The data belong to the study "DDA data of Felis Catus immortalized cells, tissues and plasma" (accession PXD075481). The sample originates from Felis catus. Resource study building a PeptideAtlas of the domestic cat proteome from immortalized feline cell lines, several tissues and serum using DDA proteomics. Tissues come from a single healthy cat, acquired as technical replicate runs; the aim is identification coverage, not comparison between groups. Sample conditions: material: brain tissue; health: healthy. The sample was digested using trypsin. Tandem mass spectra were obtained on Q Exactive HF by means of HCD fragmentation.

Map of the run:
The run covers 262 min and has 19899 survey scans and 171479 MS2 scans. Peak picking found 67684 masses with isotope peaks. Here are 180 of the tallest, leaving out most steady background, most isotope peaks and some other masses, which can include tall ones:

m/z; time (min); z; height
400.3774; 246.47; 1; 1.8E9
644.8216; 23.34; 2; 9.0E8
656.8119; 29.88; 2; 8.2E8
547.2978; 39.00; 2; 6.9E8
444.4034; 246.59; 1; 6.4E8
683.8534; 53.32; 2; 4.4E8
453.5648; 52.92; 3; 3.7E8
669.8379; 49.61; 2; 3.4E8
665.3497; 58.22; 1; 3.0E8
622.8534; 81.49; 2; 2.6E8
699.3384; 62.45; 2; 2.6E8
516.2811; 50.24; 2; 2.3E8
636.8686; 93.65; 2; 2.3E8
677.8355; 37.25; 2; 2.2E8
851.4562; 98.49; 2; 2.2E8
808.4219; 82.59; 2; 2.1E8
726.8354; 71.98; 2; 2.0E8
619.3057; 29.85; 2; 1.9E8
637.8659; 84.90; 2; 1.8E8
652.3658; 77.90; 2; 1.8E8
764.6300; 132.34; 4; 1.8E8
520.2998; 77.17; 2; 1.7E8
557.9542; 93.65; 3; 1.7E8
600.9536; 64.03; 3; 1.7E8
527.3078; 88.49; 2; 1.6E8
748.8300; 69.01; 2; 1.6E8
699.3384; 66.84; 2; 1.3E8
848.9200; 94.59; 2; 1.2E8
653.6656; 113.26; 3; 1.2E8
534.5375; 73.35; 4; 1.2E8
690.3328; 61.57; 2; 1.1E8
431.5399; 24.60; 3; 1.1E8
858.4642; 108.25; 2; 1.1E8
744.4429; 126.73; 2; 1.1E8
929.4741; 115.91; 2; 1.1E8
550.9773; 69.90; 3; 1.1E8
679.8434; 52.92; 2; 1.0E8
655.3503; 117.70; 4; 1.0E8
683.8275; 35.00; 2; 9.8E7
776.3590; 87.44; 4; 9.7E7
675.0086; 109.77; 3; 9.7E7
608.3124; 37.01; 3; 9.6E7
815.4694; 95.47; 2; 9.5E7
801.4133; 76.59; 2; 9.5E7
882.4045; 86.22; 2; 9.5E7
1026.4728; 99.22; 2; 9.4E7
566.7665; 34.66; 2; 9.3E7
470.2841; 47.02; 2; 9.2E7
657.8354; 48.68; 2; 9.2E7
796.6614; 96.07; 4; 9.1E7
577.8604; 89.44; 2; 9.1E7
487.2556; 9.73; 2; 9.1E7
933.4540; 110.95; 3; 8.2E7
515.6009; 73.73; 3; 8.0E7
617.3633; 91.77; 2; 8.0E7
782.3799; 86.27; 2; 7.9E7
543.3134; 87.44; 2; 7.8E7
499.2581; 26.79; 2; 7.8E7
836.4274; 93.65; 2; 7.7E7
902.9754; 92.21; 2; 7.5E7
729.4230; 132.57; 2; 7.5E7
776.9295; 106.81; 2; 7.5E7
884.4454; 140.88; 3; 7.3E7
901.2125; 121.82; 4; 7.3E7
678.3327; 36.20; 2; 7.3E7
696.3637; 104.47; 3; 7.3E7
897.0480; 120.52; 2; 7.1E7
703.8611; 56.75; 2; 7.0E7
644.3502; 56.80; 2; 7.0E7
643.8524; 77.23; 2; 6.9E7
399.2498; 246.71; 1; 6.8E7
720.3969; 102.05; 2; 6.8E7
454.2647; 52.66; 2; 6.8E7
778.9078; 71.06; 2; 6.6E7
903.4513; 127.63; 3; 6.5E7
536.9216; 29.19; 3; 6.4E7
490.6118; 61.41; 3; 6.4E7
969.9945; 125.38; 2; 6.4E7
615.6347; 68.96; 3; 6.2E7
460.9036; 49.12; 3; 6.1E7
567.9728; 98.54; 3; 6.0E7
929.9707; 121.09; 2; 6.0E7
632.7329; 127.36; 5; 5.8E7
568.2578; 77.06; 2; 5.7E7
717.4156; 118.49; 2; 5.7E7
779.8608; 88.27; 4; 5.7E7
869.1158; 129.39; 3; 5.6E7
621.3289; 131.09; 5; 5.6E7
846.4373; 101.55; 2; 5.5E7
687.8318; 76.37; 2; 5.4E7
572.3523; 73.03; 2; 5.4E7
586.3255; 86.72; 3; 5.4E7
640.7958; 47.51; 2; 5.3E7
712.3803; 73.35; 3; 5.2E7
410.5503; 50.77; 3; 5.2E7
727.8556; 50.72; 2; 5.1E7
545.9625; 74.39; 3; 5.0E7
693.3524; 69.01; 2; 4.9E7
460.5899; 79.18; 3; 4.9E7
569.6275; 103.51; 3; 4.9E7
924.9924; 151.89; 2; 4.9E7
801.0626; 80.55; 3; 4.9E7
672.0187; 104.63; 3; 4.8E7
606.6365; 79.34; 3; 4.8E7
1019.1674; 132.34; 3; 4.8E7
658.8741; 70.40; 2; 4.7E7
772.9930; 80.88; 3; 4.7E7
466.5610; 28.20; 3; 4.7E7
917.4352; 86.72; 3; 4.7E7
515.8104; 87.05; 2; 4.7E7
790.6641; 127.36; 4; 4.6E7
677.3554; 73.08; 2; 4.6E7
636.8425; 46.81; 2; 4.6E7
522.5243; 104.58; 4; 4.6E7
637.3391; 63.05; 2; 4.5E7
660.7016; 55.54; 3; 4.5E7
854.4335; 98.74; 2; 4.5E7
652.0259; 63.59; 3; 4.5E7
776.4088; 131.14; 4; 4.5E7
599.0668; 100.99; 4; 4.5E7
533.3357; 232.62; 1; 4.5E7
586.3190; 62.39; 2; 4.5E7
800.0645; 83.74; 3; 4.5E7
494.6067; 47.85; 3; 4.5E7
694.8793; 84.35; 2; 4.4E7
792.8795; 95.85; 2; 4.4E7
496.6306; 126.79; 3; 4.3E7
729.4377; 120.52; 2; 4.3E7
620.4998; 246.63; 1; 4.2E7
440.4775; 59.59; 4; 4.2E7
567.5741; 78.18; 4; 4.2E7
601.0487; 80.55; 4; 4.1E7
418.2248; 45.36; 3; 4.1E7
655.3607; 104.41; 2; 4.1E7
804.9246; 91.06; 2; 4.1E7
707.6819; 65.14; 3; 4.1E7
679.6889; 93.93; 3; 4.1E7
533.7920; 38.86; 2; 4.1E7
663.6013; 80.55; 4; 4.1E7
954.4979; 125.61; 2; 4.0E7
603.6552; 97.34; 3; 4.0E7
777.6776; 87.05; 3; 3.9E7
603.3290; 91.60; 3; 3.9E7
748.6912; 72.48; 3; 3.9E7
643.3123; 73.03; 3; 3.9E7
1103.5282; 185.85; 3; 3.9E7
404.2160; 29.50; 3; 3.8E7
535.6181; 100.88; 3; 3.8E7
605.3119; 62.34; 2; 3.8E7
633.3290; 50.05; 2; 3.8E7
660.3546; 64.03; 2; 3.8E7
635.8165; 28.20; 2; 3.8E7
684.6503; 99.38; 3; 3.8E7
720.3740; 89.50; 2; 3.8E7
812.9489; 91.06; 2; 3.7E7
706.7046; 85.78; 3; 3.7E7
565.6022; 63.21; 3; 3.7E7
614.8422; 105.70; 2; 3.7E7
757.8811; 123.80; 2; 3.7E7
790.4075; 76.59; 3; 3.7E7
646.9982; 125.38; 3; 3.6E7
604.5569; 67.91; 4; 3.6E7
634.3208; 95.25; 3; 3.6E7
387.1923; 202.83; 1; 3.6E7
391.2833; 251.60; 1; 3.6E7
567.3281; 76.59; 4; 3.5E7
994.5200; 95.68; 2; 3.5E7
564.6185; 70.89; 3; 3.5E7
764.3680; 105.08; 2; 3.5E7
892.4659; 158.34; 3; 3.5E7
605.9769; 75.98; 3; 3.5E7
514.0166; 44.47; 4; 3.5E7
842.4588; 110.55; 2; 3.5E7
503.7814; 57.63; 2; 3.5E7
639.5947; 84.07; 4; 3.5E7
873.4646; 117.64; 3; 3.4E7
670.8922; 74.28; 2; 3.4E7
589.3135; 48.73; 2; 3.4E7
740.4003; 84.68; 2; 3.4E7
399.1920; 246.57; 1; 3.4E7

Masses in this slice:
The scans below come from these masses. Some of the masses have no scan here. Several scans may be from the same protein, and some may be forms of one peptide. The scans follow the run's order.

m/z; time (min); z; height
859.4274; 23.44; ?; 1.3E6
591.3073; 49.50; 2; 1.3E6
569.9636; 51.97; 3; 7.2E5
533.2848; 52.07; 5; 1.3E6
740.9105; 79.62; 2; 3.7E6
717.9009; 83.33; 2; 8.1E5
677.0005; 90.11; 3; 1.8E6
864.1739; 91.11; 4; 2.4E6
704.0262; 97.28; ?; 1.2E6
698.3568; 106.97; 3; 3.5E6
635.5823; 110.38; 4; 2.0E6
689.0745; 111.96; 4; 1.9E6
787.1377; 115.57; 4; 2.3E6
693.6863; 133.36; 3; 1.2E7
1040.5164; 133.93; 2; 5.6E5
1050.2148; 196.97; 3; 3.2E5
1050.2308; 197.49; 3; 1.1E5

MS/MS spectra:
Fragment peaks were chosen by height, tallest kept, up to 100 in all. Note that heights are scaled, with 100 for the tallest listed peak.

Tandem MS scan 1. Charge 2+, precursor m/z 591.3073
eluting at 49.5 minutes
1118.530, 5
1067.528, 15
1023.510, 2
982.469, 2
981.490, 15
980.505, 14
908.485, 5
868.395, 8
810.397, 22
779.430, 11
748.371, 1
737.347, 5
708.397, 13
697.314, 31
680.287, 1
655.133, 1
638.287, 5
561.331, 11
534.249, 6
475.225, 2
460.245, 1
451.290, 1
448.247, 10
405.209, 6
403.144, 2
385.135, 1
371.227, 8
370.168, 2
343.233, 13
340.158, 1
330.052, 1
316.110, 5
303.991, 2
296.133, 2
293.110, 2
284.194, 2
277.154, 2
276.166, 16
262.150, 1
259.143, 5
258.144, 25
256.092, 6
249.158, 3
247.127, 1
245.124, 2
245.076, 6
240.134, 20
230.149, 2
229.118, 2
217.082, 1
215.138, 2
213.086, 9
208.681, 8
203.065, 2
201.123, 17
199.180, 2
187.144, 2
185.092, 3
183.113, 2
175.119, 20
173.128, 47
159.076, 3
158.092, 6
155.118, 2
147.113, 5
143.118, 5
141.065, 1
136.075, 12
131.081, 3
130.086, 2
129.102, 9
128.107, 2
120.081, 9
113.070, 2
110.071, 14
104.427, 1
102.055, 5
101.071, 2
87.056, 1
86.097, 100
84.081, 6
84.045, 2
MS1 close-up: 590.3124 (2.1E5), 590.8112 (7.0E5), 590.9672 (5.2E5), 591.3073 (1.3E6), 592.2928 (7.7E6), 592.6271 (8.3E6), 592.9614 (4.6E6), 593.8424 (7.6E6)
Top candidate: ASDEAFLSVSR - fairly confident, 90%
Protein: AB hydrolase-1 domain-containing protein (EPHX2, A0ABI7ZL20)
Assignments: Imm-E-18 (84.045), Imm-L/I (86.097), Imm-E (102.055), Imm-F (120.081), a2 (131.081), b2-18 (141.065), y1-17 (158.092), b2 (159.076), y1 (175.119), y2-17 (245.124), b3-18 (256.092), y2 (262.150), int(DEA) (316.110), b4-18 (385.135), b4 (403.144), y4 (448.247), y5 (561.331), y6 (708.397), y7 (779.430), y8 (908.485), y9 (1023.510)
Likely interfering peptide: ISGLIYEETR (2+, m/z 590.81): b2 (201.123), b3 (258.144), y2 (276.166), b4 (371.227), y3 (405.209), y4 (534.249), y5 (697.314), y6 (810.397), y8 (980.505), y9 (1067.528)

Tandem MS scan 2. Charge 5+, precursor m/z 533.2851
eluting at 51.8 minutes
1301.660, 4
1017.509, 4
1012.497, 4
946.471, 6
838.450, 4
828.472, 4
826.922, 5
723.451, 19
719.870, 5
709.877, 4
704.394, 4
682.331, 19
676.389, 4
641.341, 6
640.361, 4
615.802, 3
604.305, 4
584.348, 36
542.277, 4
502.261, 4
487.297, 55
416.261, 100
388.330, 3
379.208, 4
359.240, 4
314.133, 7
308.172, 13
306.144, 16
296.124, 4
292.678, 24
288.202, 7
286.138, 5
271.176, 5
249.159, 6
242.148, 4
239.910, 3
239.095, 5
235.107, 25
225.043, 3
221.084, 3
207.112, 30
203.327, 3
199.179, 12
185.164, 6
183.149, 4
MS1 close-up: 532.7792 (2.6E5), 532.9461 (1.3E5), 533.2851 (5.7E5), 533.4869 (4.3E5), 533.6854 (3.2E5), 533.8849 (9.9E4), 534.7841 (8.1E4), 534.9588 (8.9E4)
Top candidate: YAAVHVHANVAHRPELPTDPAGALR - fairly confident, 90%
Protein: PPM-type phosphatase domain-containing protein (PPM1F, A0ABI8A8B7)
Assignments: a2 (207.112), b2 (235.107), int(AAV) (242.148), y2-17 (271.176), y2 (288.202), y6^2+ (292.678), int(PTD-18) (296.124), b3 (306.144), int(AVH) (308.172), int(PTD) (314.133), y3 (359.240), int(AAVH) (379.208), y4 (416.261), y5 (487.297), b5 (542.277), y6 (584.348), b6 (641.341), b15^2+ (826.922)

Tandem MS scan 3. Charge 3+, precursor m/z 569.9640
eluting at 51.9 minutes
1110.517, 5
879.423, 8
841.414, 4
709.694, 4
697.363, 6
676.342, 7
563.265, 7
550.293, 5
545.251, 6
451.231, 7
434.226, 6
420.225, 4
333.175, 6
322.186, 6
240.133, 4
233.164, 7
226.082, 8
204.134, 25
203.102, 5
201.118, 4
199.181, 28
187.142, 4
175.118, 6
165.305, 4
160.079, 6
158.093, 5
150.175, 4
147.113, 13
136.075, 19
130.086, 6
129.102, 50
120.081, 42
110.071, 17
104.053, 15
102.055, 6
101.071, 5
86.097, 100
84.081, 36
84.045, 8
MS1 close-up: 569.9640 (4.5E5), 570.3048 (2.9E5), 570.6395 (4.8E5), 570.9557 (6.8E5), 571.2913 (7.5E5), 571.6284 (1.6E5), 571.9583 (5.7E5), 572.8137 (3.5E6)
Top candidate: LLNEKGEFTIETEGK - confident, 99%
Protein: Glycine--tRNA ligase (A0ABI7YAH7)
Assignments: Imm-E-18 (84.045), Imm-K-17 (84.081), Imm-L/I (86.097), Imm-E (102.055), Imm-F (120.081), y1-18 (129.102), y1-17 (130.086), y1 (147.113), a2 (199.181), y2 (204.134), y3 (333.175), y4 (434.226), y5-18 (545.251), y5 (563.265), y6 (676.342), y10 (1110.517)

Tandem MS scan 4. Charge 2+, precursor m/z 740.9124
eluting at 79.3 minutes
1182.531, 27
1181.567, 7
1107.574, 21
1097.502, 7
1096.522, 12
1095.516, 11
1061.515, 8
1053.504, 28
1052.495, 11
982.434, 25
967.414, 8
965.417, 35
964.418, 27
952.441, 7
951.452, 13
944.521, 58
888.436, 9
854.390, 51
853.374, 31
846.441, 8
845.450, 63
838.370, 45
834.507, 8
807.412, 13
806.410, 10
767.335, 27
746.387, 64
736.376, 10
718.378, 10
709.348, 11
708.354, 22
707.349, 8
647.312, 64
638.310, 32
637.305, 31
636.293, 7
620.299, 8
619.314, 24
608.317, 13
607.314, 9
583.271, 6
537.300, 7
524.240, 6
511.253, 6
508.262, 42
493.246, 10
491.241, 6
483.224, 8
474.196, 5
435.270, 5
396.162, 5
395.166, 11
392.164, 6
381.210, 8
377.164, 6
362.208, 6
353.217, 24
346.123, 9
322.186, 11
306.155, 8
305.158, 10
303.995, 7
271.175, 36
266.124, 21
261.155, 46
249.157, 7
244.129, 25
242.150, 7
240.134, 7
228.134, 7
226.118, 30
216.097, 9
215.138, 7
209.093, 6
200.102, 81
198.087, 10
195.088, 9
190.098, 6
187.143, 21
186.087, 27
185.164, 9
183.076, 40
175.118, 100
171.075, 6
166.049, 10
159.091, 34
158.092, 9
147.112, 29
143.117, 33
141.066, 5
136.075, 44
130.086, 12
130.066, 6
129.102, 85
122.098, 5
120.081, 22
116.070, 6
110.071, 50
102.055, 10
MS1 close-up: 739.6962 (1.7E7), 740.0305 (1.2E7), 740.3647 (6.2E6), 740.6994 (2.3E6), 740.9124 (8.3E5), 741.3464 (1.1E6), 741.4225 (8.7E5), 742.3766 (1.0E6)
Top candidate: (pyro)-QIGVEHVVVYINK - confident, 99%
Protein: Elongation factor Tu (TUFM, A0ABI7Z494)
Assignments: Imm-E (102.055), Imm-H (110.071), y1-18 (129.102), y1-17 (130.086), Imm-Y (136.075), y1 (147.112), y2-17 (244.129), y2 (261.155), a4 (353.217), int(VVY) (362.208), b4 (381.210), int(HVVV) (435.270), y4 (537.300), a6 (619.314), b6 (647.312), b7 (746.387), y7 (834.507), b8 (845.450), b9 (944.521), b10 (1107.574)
Likely interfering peptide: AQLEGHAVQSTLQSEEWFR (3+, m/z 739.36): y1 (175.118), b2 (200.102), y2 (322.186), y3 (508.262), y4 (637.305), b7 (707.349), b8 (806.410)

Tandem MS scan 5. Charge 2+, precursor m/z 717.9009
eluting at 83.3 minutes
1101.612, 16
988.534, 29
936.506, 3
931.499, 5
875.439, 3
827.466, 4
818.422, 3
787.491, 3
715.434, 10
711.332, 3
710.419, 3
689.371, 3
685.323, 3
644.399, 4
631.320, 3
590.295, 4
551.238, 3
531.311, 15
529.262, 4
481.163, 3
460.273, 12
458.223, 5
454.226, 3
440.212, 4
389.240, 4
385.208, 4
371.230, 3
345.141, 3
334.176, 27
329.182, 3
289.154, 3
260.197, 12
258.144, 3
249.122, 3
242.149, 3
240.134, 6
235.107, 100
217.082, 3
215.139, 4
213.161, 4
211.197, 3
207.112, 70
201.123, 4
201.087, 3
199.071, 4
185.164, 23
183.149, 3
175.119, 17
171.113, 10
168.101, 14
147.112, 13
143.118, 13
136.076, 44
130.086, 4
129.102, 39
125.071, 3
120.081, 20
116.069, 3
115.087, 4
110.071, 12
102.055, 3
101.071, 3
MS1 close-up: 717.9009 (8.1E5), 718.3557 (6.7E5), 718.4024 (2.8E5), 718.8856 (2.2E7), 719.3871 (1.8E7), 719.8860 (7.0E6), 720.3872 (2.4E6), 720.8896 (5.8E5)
Top candidate: AYVLGSEALAAELK - confident, 99%
Protein: Glycerol-3-phosphate phosphatase (PGP, A0ABI7WIH8)
Assignments: Imm-E (102.055), y1-18 (129.102), y1-17 (130.086), Imm-Y (136.076), int(LG-28) (143.118), y1 (147.112), int(LG) (171.113), int(VL-28) (185.164), int(SE-18) (199.071), int(EA) (201.087), a2 (207.112), int(VL) (213.161), int(SE) (217.082), b2 (235.107), int(LGS-18) (240.134), int(LGS) (258.144), y2 (260.197), b3 (334.176), int(GSEA) (345.141), y3-18 (371.230), int(EALA) (385.208), y3 (389.240), y4 (460.273), y5 (531.311), y6 (644.399), y7 (715.434), y9 (931.499), y10 (988.534), y11 (1101.612)

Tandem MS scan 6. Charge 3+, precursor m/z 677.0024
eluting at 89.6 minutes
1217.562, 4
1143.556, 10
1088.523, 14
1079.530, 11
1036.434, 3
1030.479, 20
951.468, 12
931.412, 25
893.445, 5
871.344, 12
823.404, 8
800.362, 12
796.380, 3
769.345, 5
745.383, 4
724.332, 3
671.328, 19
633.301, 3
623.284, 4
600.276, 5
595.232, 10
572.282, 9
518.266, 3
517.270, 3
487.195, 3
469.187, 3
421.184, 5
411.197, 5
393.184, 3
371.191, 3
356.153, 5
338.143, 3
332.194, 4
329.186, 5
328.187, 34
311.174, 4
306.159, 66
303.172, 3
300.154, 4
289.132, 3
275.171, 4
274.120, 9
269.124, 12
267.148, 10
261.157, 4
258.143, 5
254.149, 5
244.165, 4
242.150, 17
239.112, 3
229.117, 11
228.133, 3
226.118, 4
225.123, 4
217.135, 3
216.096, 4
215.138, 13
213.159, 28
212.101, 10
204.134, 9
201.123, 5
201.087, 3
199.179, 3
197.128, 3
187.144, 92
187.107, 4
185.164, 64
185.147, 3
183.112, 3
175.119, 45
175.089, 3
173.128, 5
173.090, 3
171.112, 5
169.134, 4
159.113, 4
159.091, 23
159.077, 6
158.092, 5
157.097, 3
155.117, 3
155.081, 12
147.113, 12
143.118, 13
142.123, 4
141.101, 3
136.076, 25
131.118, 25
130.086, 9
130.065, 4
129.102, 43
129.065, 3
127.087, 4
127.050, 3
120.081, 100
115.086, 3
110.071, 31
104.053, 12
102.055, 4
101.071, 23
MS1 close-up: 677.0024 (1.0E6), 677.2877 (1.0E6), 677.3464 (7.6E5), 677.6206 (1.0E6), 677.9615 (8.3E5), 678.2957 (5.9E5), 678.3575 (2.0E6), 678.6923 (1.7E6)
Top candidate: LQELGGTLEHQVTFWDR - fairly confident, 95%
Protein: Thiamine-triphosphatase (THTPA, A0ABI7ZVB4)
Assignments: Imm-Q (101.071), Imm-E (102.055), Imm-H (110.071), Imm-F (120.081), y1-17 (158.092), Imm-W (159.091), y1 (175.119), int(GGT) (216.096), b2-17 (225.123), int(LGG) (228.133), b2 (242.150), int(ELG) (300.154), b3 (371.191), y9-18^2+ (600.276), y4 (623.284), p-17^3+ (671.328), y5 (724.332), y6 (823.404), y7 (951.468), y8 (1088.523), y9 (1217.562)
Likely interfering peptide: VLDAPGGGSMLVMEHLDMR (3+, m/z 676.66): b2 (213.159), y2 (306.159), b3 (328.187), y3 (421.184), y7 (931.412), y8 (1030.479), y9 (1143.556)

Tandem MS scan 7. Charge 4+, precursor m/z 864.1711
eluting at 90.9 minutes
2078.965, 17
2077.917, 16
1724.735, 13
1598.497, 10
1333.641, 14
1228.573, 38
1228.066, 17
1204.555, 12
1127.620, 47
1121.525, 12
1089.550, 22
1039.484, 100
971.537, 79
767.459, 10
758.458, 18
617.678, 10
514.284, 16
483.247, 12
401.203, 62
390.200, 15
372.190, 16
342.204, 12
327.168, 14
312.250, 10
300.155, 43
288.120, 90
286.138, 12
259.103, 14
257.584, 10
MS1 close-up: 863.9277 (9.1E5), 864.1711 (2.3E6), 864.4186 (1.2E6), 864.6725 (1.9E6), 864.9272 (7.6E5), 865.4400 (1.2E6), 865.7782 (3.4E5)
Top candidate: ITADLLSN(deam)GIDVYPQKEFDEDSEDRLVNEK - tentative, 50%; or ITADLLSNGIDVYPQKEFDEDSEDRLVNEK isolated at M+1 - doubtful, 35%; or ITADLLSNGIDVYPQ(deam)KEFDEDSEDRLVNEK - doubtful, 5%
Protein: Septin-type G domain-containing protein (SEPTIN9, A0ABI8A1R4)
Assignments, assuming the first: int(N(deam)GI) (286.138), int(TAD) (288.120), int(ADL) (300.155), int(DLL) (342.204), y3-18 (372.190), y3 (390.200), b4 (401.203), b5 (514.284), y6 (758.458), y17^2+ (1039.484), y9 (1089.550), y20^2+ (1228.066), y20^2+ iso1 (1228.573), y11 (1333.641), y14 (1724.735)

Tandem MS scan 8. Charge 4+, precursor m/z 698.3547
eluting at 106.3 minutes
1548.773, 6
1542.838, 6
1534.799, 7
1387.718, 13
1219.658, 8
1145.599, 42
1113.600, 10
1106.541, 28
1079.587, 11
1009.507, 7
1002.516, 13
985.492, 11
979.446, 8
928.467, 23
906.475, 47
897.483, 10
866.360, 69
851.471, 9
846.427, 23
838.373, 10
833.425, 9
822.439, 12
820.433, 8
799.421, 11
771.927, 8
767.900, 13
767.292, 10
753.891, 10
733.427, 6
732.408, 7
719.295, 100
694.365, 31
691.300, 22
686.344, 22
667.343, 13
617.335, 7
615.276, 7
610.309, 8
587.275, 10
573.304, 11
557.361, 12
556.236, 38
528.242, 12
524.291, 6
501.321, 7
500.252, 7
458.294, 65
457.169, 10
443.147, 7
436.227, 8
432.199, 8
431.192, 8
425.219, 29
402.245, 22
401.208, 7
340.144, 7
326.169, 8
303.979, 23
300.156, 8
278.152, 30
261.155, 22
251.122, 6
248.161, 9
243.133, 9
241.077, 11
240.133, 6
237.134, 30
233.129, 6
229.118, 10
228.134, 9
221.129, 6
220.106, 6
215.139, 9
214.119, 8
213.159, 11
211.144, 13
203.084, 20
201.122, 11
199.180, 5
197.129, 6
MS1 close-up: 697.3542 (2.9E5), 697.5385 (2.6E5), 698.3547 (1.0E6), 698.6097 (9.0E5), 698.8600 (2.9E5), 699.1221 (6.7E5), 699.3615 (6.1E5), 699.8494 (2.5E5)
Top candidate: VHCCLYFIPATGHSLRPLDIEFMK - confident, 99%
Protein: Septin-type G domain-containing protein (SEPTIN9, A0ABI8A1R4)
Assignments: b2 (237.134), y2 (278.152), int(PLD) (326.169), b3 (340.144), y3 (425.219), b4 (443.147), int(HCCL) (457.169), a5 (528.242), b5 (556.236), y5 (667.343), a6 (691.300), b6 (719.295), y14^2+ (822.439), a7 (838.373), b7 (866.360), y16-18^2+ (897.483), y16^2+ (906.475), b8 (979.446), y13 (1542.838)

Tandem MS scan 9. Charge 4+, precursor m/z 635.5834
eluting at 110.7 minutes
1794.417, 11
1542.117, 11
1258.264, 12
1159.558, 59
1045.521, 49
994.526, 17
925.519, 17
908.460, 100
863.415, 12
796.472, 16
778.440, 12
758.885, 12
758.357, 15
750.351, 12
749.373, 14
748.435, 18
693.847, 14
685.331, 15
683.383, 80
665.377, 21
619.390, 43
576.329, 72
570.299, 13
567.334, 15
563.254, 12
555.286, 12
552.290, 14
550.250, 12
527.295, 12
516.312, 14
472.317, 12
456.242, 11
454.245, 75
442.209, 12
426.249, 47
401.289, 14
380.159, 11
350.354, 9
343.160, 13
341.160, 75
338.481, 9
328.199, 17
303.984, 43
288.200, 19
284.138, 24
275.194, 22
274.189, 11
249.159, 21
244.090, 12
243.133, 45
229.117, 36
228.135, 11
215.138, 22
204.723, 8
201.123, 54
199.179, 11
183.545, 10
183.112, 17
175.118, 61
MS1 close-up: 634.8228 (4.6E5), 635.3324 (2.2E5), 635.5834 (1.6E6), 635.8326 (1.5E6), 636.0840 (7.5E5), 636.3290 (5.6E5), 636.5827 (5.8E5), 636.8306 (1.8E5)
Top candidate: KTPWGIIEVENLNHC(cam)EFALLR - confident, 99%
Protein: Septin-type G domain-containing protein (SEPTIN3, A0ABI7ZIF5)
Assignments: y1 (175.118), int(EV-28) (201.123), int(IE-28) (215.138), int(NL) (228.135), int(EV) (229.117), int(IE) (243.133), int(EN) (244.090), int(PW) (284.138), y2 (288.200), int(PWG) (341.160), int(VEN) (343.160), y3 (401.289), int(TPWG) (442.209), b8-18^2+ (454.245), int(VENL) (456.242), y4 (472.317), b5-18 (552.290), b5 (570.299), y5 (619.390), b6-18 (665.377), b6 (683.383), y11-17^2+ (685.331), y11^2+ (693.847), y6 (748.435), y12-18^2+ (749.373), y12^2+ (758.357), b7 (796.472), y14-18^2+ (863.415), y7 (908.460), b8 (925.519), y8 (1045.521), y9 (1159.558)

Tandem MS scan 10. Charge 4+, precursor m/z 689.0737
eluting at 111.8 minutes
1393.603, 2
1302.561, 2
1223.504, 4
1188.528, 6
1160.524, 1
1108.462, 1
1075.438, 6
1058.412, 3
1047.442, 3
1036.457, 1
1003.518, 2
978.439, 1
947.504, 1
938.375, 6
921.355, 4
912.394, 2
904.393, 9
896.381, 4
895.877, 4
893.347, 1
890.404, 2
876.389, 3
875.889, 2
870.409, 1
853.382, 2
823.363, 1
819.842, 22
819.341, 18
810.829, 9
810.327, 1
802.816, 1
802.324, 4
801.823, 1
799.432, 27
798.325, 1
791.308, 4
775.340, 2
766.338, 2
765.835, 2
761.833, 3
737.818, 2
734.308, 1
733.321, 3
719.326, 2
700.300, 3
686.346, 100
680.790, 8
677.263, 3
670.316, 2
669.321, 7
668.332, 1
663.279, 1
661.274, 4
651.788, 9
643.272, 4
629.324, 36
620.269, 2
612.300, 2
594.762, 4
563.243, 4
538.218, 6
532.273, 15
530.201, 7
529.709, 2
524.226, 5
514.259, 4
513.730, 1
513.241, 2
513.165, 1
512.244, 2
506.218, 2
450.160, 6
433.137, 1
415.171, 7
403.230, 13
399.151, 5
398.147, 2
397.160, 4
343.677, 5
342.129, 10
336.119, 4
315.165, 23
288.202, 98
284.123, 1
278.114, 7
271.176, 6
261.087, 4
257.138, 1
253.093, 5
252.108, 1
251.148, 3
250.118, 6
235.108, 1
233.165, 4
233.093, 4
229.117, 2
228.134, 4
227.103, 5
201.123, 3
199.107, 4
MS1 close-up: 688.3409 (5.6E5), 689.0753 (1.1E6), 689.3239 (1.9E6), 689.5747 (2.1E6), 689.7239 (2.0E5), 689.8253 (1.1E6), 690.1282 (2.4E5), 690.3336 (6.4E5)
Top candidate: YNHDFNFHINYGDLGFLGPEDLR - confident, 99%
Protein: Hypoxia up-regulated protein 1 (HYOU1, A0ABI7ZPE1)
Assignments: int(PE-28) (199.107), int(DL-28) (201.123), int(PE) (227.103), int(IN) (228.134), int(DL) (229.117), a2 (250.118), int(HI) (251.148), int(NH) (252.108), int(HD) (253.093), b2-17 (261.087), y2-17 (271.176), b2 (278.114), int(GPE) (284.123), y2 (288.202), y5^2+ (315.165), int(YGD) (336.119), int(PED) (342.129), y6^2+ (343.677), b3-18 (397.160), b3-17 (398.147), int(GPED) (399.151), y3 (403.230), b3 (415.171), int(NYGD) (450.160), b4-17 (513.165), y4-18 (514.259), b8-17^2+ (529.709), b4 (530.201), y4 (532.273), b8^2+ (538.218), b9^2+ (594.762), y5-17 (612.300), y5 (629.324), b10-17^2+ (643.272), b10^2+ (651.788), y6-18 (668.332), y6-17 (669.321), b5 (677.263), y6 (686.346), b11^2+ (733.321), b12^2+ (761.833), b6 (791.308), y7 (799.432), b13-18^2+ (810.327), b13-17^2+ (810.829), b13^2+ (819.341), b13^2+ iso1 (819.842), b14^2+ (875.889), b14^2+ iso1 (876.389), b15-17^2+ (895.877), b15-17^2+ iso1 (896.381), b15^2+ (904.393), b7-17 (921.355), b7 (938.375), y9 (1003.518), a8 (1047.442), b8-17 (1058.412), b8 (1075.438), a9 (1160.524), b9 (1188.528), b10 (1302.561)

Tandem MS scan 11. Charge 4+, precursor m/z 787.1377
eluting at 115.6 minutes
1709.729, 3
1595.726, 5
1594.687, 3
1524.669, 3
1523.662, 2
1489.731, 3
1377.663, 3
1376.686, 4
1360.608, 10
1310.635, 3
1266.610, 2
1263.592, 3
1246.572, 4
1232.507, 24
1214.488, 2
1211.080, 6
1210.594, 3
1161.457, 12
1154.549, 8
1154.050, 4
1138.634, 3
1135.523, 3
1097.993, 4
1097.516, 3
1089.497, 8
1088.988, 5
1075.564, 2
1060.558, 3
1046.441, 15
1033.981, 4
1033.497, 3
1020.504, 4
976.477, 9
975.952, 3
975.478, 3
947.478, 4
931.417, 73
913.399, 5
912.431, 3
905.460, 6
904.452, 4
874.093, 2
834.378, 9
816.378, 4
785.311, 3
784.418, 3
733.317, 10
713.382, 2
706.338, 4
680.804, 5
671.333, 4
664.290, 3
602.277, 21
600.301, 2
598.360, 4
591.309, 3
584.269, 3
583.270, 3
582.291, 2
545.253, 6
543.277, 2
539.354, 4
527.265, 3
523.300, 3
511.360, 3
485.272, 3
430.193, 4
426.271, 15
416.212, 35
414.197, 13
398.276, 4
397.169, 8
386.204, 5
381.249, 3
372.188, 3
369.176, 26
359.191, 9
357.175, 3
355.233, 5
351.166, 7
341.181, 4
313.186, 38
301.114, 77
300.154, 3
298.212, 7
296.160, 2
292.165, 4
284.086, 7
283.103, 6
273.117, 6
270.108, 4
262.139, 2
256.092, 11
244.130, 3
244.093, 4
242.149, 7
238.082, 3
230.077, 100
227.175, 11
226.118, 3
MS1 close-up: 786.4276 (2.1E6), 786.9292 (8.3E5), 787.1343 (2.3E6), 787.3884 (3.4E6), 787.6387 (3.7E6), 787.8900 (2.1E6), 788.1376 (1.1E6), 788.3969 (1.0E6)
Top candidate: DNALLAQLIQDKLDAYKADDPTMGEGPDK - confident, 99%
Protein: Syntaxin binding protein 1 (STXBP1, A0ABI8ALJ9)
Assignments: int(LL) (227.175), b2 (230.077), int(QL) (242.149), int(QD) (244.093), y2-18 (244.130), y2 (262.139), int(GPD) (270.108), a3 (273.117), b3-18 (283.103), b3-17 (284.086), int(YK) (292.165), int(ALL) (298.212), int(LDA) (300.154), b3 (301.114), int(LAQ) (313.186), y3-18 (341.181), int(QLI) (355.233), int(IQD) (357.175), y3 (359.191), int(QDK) (372.188), a4 (386.204), b4-17 (397.169), b4 (414.197), y4 (416.212), int(LLAQ) (426.271), int(KADD) (430.193), int(IQDK) (485.272), y5 (545.253), y6-18 (584.269), y6 (602.277), y13^2+ (680.804), y7 (733.317), y9-18 (913.399), y9 (931.417), y18^2+ (975.952), y10 (1046.441), y20-17^2+ (1088.988), y20-17^2+ iso1 (1089.497), y21^2+ (1154.050), y21^2+ iso1 (1154.549), y11 (1161.457), y22^2+ (1210.594), y12-18 (1214.488), y12 (1232.507), y13 (1360.608), y14 (1523.662), y14 iso1 (1524.669), y15 (1594.687), y16 (1709.729)

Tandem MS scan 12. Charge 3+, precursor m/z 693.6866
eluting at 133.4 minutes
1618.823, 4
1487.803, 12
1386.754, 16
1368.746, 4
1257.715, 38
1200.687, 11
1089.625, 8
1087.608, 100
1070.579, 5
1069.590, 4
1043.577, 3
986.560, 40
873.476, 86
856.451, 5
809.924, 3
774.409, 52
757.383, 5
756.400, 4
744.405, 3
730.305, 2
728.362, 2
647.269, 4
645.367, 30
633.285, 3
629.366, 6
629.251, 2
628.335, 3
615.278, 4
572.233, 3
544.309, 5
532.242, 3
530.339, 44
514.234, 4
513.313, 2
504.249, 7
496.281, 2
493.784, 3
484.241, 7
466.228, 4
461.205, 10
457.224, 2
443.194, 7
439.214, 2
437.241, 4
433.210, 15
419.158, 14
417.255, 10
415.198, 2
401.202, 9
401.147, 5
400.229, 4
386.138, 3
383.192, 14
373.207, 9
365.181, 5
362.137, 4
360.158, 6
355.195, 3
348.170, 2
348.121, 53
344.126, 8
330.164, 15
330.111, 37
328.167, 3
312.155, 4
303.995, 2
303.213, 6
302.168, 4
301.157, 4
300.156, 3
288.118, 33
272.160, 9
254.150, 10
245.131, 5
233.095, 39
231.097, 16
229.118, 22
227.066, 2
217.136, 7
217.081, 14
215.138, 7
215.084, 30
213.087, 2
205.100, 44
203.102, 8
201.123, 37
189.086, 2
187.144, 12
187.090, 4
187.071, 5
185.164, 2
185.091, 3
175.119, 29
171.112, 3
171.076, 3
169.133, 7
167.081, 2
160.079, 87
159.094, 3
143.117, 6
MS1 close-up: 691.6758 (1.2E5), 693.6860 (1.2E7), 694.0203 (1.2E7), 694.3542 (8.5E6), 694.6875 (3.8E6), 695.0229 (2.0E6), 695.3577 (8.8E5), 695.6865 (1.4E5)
Top candidate: MTDIMTEGITIVEDINKR - confident, 99%
Protein: Syntaxin binding protein 1 (STXBP1, A0ABI8ALJ9)
Assignments: int(GI-28) (143.117), int(GI) (171.112), y1 (175.119), int(EG) (187.071), int(IT-28) (187.144), int(TD-28) (189.086), int(DI-28) (201.123), int(TE-28) (203.102), a2 (205.100), int(TE-18) (213.087), b2-18 (215.084), int(IT) (215.138), int(TD) (217.081), int(IM-28) (217.136), int(DI) (229.118), int(TE) (231.097), b2 (233.095), int(IM) (245.131), int(GIT-18) (254.150), int(GIT) (272.160), int(TEG) (288.118), int(EGI) (300.156), y2 (303.213), int(TDI-18) (312.155), b3-18 (330.111), int(TDI) (330.164), int(MTE-18) (344.126), b3 (348.121), int(DIM) (360.158), int(MTE) (362.137), y3-17 (400.229), int(TEGI) (401.202), y3 (417.255), int(MTEG) (419.158), a4 (433.210), y7^2+ (437.241), b4-18 (443.194), b4 (461.205), y8^2+ (493.784), y4-17 (513.313), y4 (530.339), y9^2+ (544.309), y5-17 (628.335), y11^2+ (629.366), y5 (645.367), y13^2+ (744.405), y6-18 (756.400), y6-17 (757.383), y6 (774.409), y14^2+ (809.924), y7-17 (856.451), y7 (873.476), y8 (986.560), y9-18 (1069.590), y9-17 (1070.579), y9 (1087.608), y10 (1200.687), y11 (1257.715), y12-18 (1368.746), y12 (1386.754), y13 (1487.803)

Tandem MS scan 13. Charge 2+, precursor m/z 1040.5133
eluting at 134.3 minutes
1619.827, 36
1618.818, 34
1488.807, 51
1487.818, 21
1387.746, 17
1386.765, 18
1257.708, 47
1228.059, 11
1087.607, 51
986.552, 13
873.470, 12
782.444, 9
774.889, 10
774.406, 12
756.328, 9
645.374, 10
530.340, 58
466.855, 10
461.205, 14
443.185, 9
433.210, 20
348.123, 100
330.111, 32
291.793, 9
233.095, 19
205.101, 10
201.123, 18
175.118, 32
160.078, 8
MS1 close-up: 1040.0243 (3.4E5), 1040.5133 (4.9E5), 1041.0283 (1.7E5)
Top candidate: MTDIMTEGITIVEDINKR isolated at M+1 - tentative, 40%
Protein: Syntaxin binding protein 1 (STXBP1, A0ABI8ALJ9), if the peptide is right
Assignments: y1 (175.118), a2 (205.101), b2 (233.095), b3-18 (330.111), b3 (348.123), a4 (433.210), b4 (461.205), y4 (530.340), y5 (645.374), y6 (774.406), y7 (873.470), y8 (986.552), y9 (1087.607), y11 (1257.708), y12 (1386.765), y13 (1487.818), y14 (1618.818), y14 iso1 (1619.827)

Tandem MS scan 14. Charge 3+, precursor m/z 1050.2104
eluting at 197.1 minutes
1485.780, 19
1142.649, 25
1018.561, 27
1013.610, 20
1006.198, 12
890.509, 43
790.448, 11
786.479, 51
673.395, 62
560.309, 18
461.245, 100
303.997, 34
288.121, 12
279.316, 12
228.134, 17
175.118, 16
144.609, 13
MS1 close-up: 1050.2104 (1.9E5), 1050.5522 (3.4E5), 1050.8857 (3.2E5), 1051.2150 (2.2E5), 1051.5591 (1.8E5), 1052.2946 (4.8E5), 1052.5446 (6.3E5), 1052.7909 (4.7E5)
Top candidate: VPGPVQQALQSAEMNLDEVEQVILVGGATR - fairly confident, 90%
Protein: Hypoxia up-regulated protein 1 (HYOU1, A0ABI7ZPE1)
Assignments: y1 (175.118), int(VQ) (228.134), y5 (461.245), y6 (560.309), y7 (673.395), y8 (786.479), b9 (890.509), y10 (1013.610), b10 (1018.561), y11 (1142.649), y14 (1485.780)

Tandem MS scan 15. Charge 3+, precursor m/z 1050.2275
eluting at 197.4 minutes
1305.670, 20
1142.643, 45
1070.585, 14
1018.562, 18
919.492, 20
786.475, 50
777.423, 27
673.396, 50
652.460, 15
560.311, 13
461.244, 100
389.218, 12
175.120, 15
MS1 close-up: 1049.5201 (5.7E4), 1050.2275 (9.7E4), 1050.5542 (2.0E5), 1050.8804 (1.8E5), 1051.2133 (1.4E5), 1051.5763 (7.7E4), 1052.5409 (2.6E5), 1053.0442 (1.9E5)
Same precursor as scan 14 and at about the same time. Recurring here: scan 14's b10, y1, y5, y6, y7, y8 and y11.
Top candidate: VPGPVQQALQSAEMNLDEVEQVILVGGATR - fairly confident, 90%
Protein: Hypoxia up-regulated protein 1 (HYOU1, A0ABI7ZPE1)
Assignments: y1 (175.120), y5 (461.244), y6 (560.311), y7 (673.396), b8 (777.423), y8 (786.475), b10 (1018.562), y11 (1142.643), b13 (1305.670)

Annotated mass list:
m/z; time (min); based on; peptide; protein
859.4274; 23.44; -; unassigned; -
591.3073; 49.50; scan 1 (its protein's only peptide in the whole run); ASDEAFLSVSR; EPHX2 (rests on one peptide)
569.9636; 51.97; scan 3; LLNEKGEFTIETEGK; Glycine--tRNA ligase (A0ABI7YAH7)
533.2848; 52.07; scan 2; YAAVHVHANVAHRPELPTDPAGALR; PPM1F
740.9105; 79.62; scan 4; (pyro)-QIGVEHVVVYINK; TUFM
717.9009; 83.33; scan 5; AYVLGSEALAAELK; PGP
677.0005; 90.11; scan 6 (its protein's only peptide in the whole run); LQELGGTLEHQVTFWDR; THTPA (rests on one peptide)
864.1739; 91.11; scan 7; ITADLLSN(deam)GIDVYPQKEFDEDSEDRLVNEK (modification uncertain); SEPTIN9
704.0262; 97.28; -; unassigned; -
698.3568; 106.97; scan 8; VHCCLYFIPATGHSLRPLDIEFMK; SEPTIN9
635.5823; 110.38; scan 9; KTPWGIIEVENLNHC(cam)EFALLR; SEPTIN3
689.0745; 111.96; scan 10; YNHDFNFHINYGDLGFLGPEDLR; HYOU1
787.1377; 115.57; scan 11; DNALLAQLIQDKLDAYKADDPTMGEGPDK; STXBP1
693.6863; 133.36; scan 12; MTDIMTEGITIVEDINKR; STXBP1
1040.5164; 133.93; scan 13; MTDIMTEGITIVEDINKR isolated at M+1 (only a guess); STXBP1, if the peptide is right
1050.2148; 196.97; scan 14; VPGPVQQALQSAEMNLDEVEQVILVGGATR; HYOU1
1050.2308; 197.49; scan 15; VPGPVQQALQSAEMNLDEVEQVILVGGATR; HYOU1

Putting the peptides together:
- Scans 7 and 8: 2 peptides of Septin-type G domain-containing protein (SEPTIN9, A0ABI8A1R4). These scans cover residues 476-499 and 529-558 of its 652 residues.
- Scans 10, 14 and 15: 2 peptides of Hypoxia up-regulated protein 1 (HYOU1, A0ABI7ZPE1). These scans cover residues 359-388 and 487-509 of its 1000 residues.
- Scans 11 and 12: 2 peptides of Syntaxin binding protein 1 (STXBP1, A0ABI8ALJ9). These scans cover residues 47-64 and 197-225 of its 594 residues. Scan 13 may belong here too.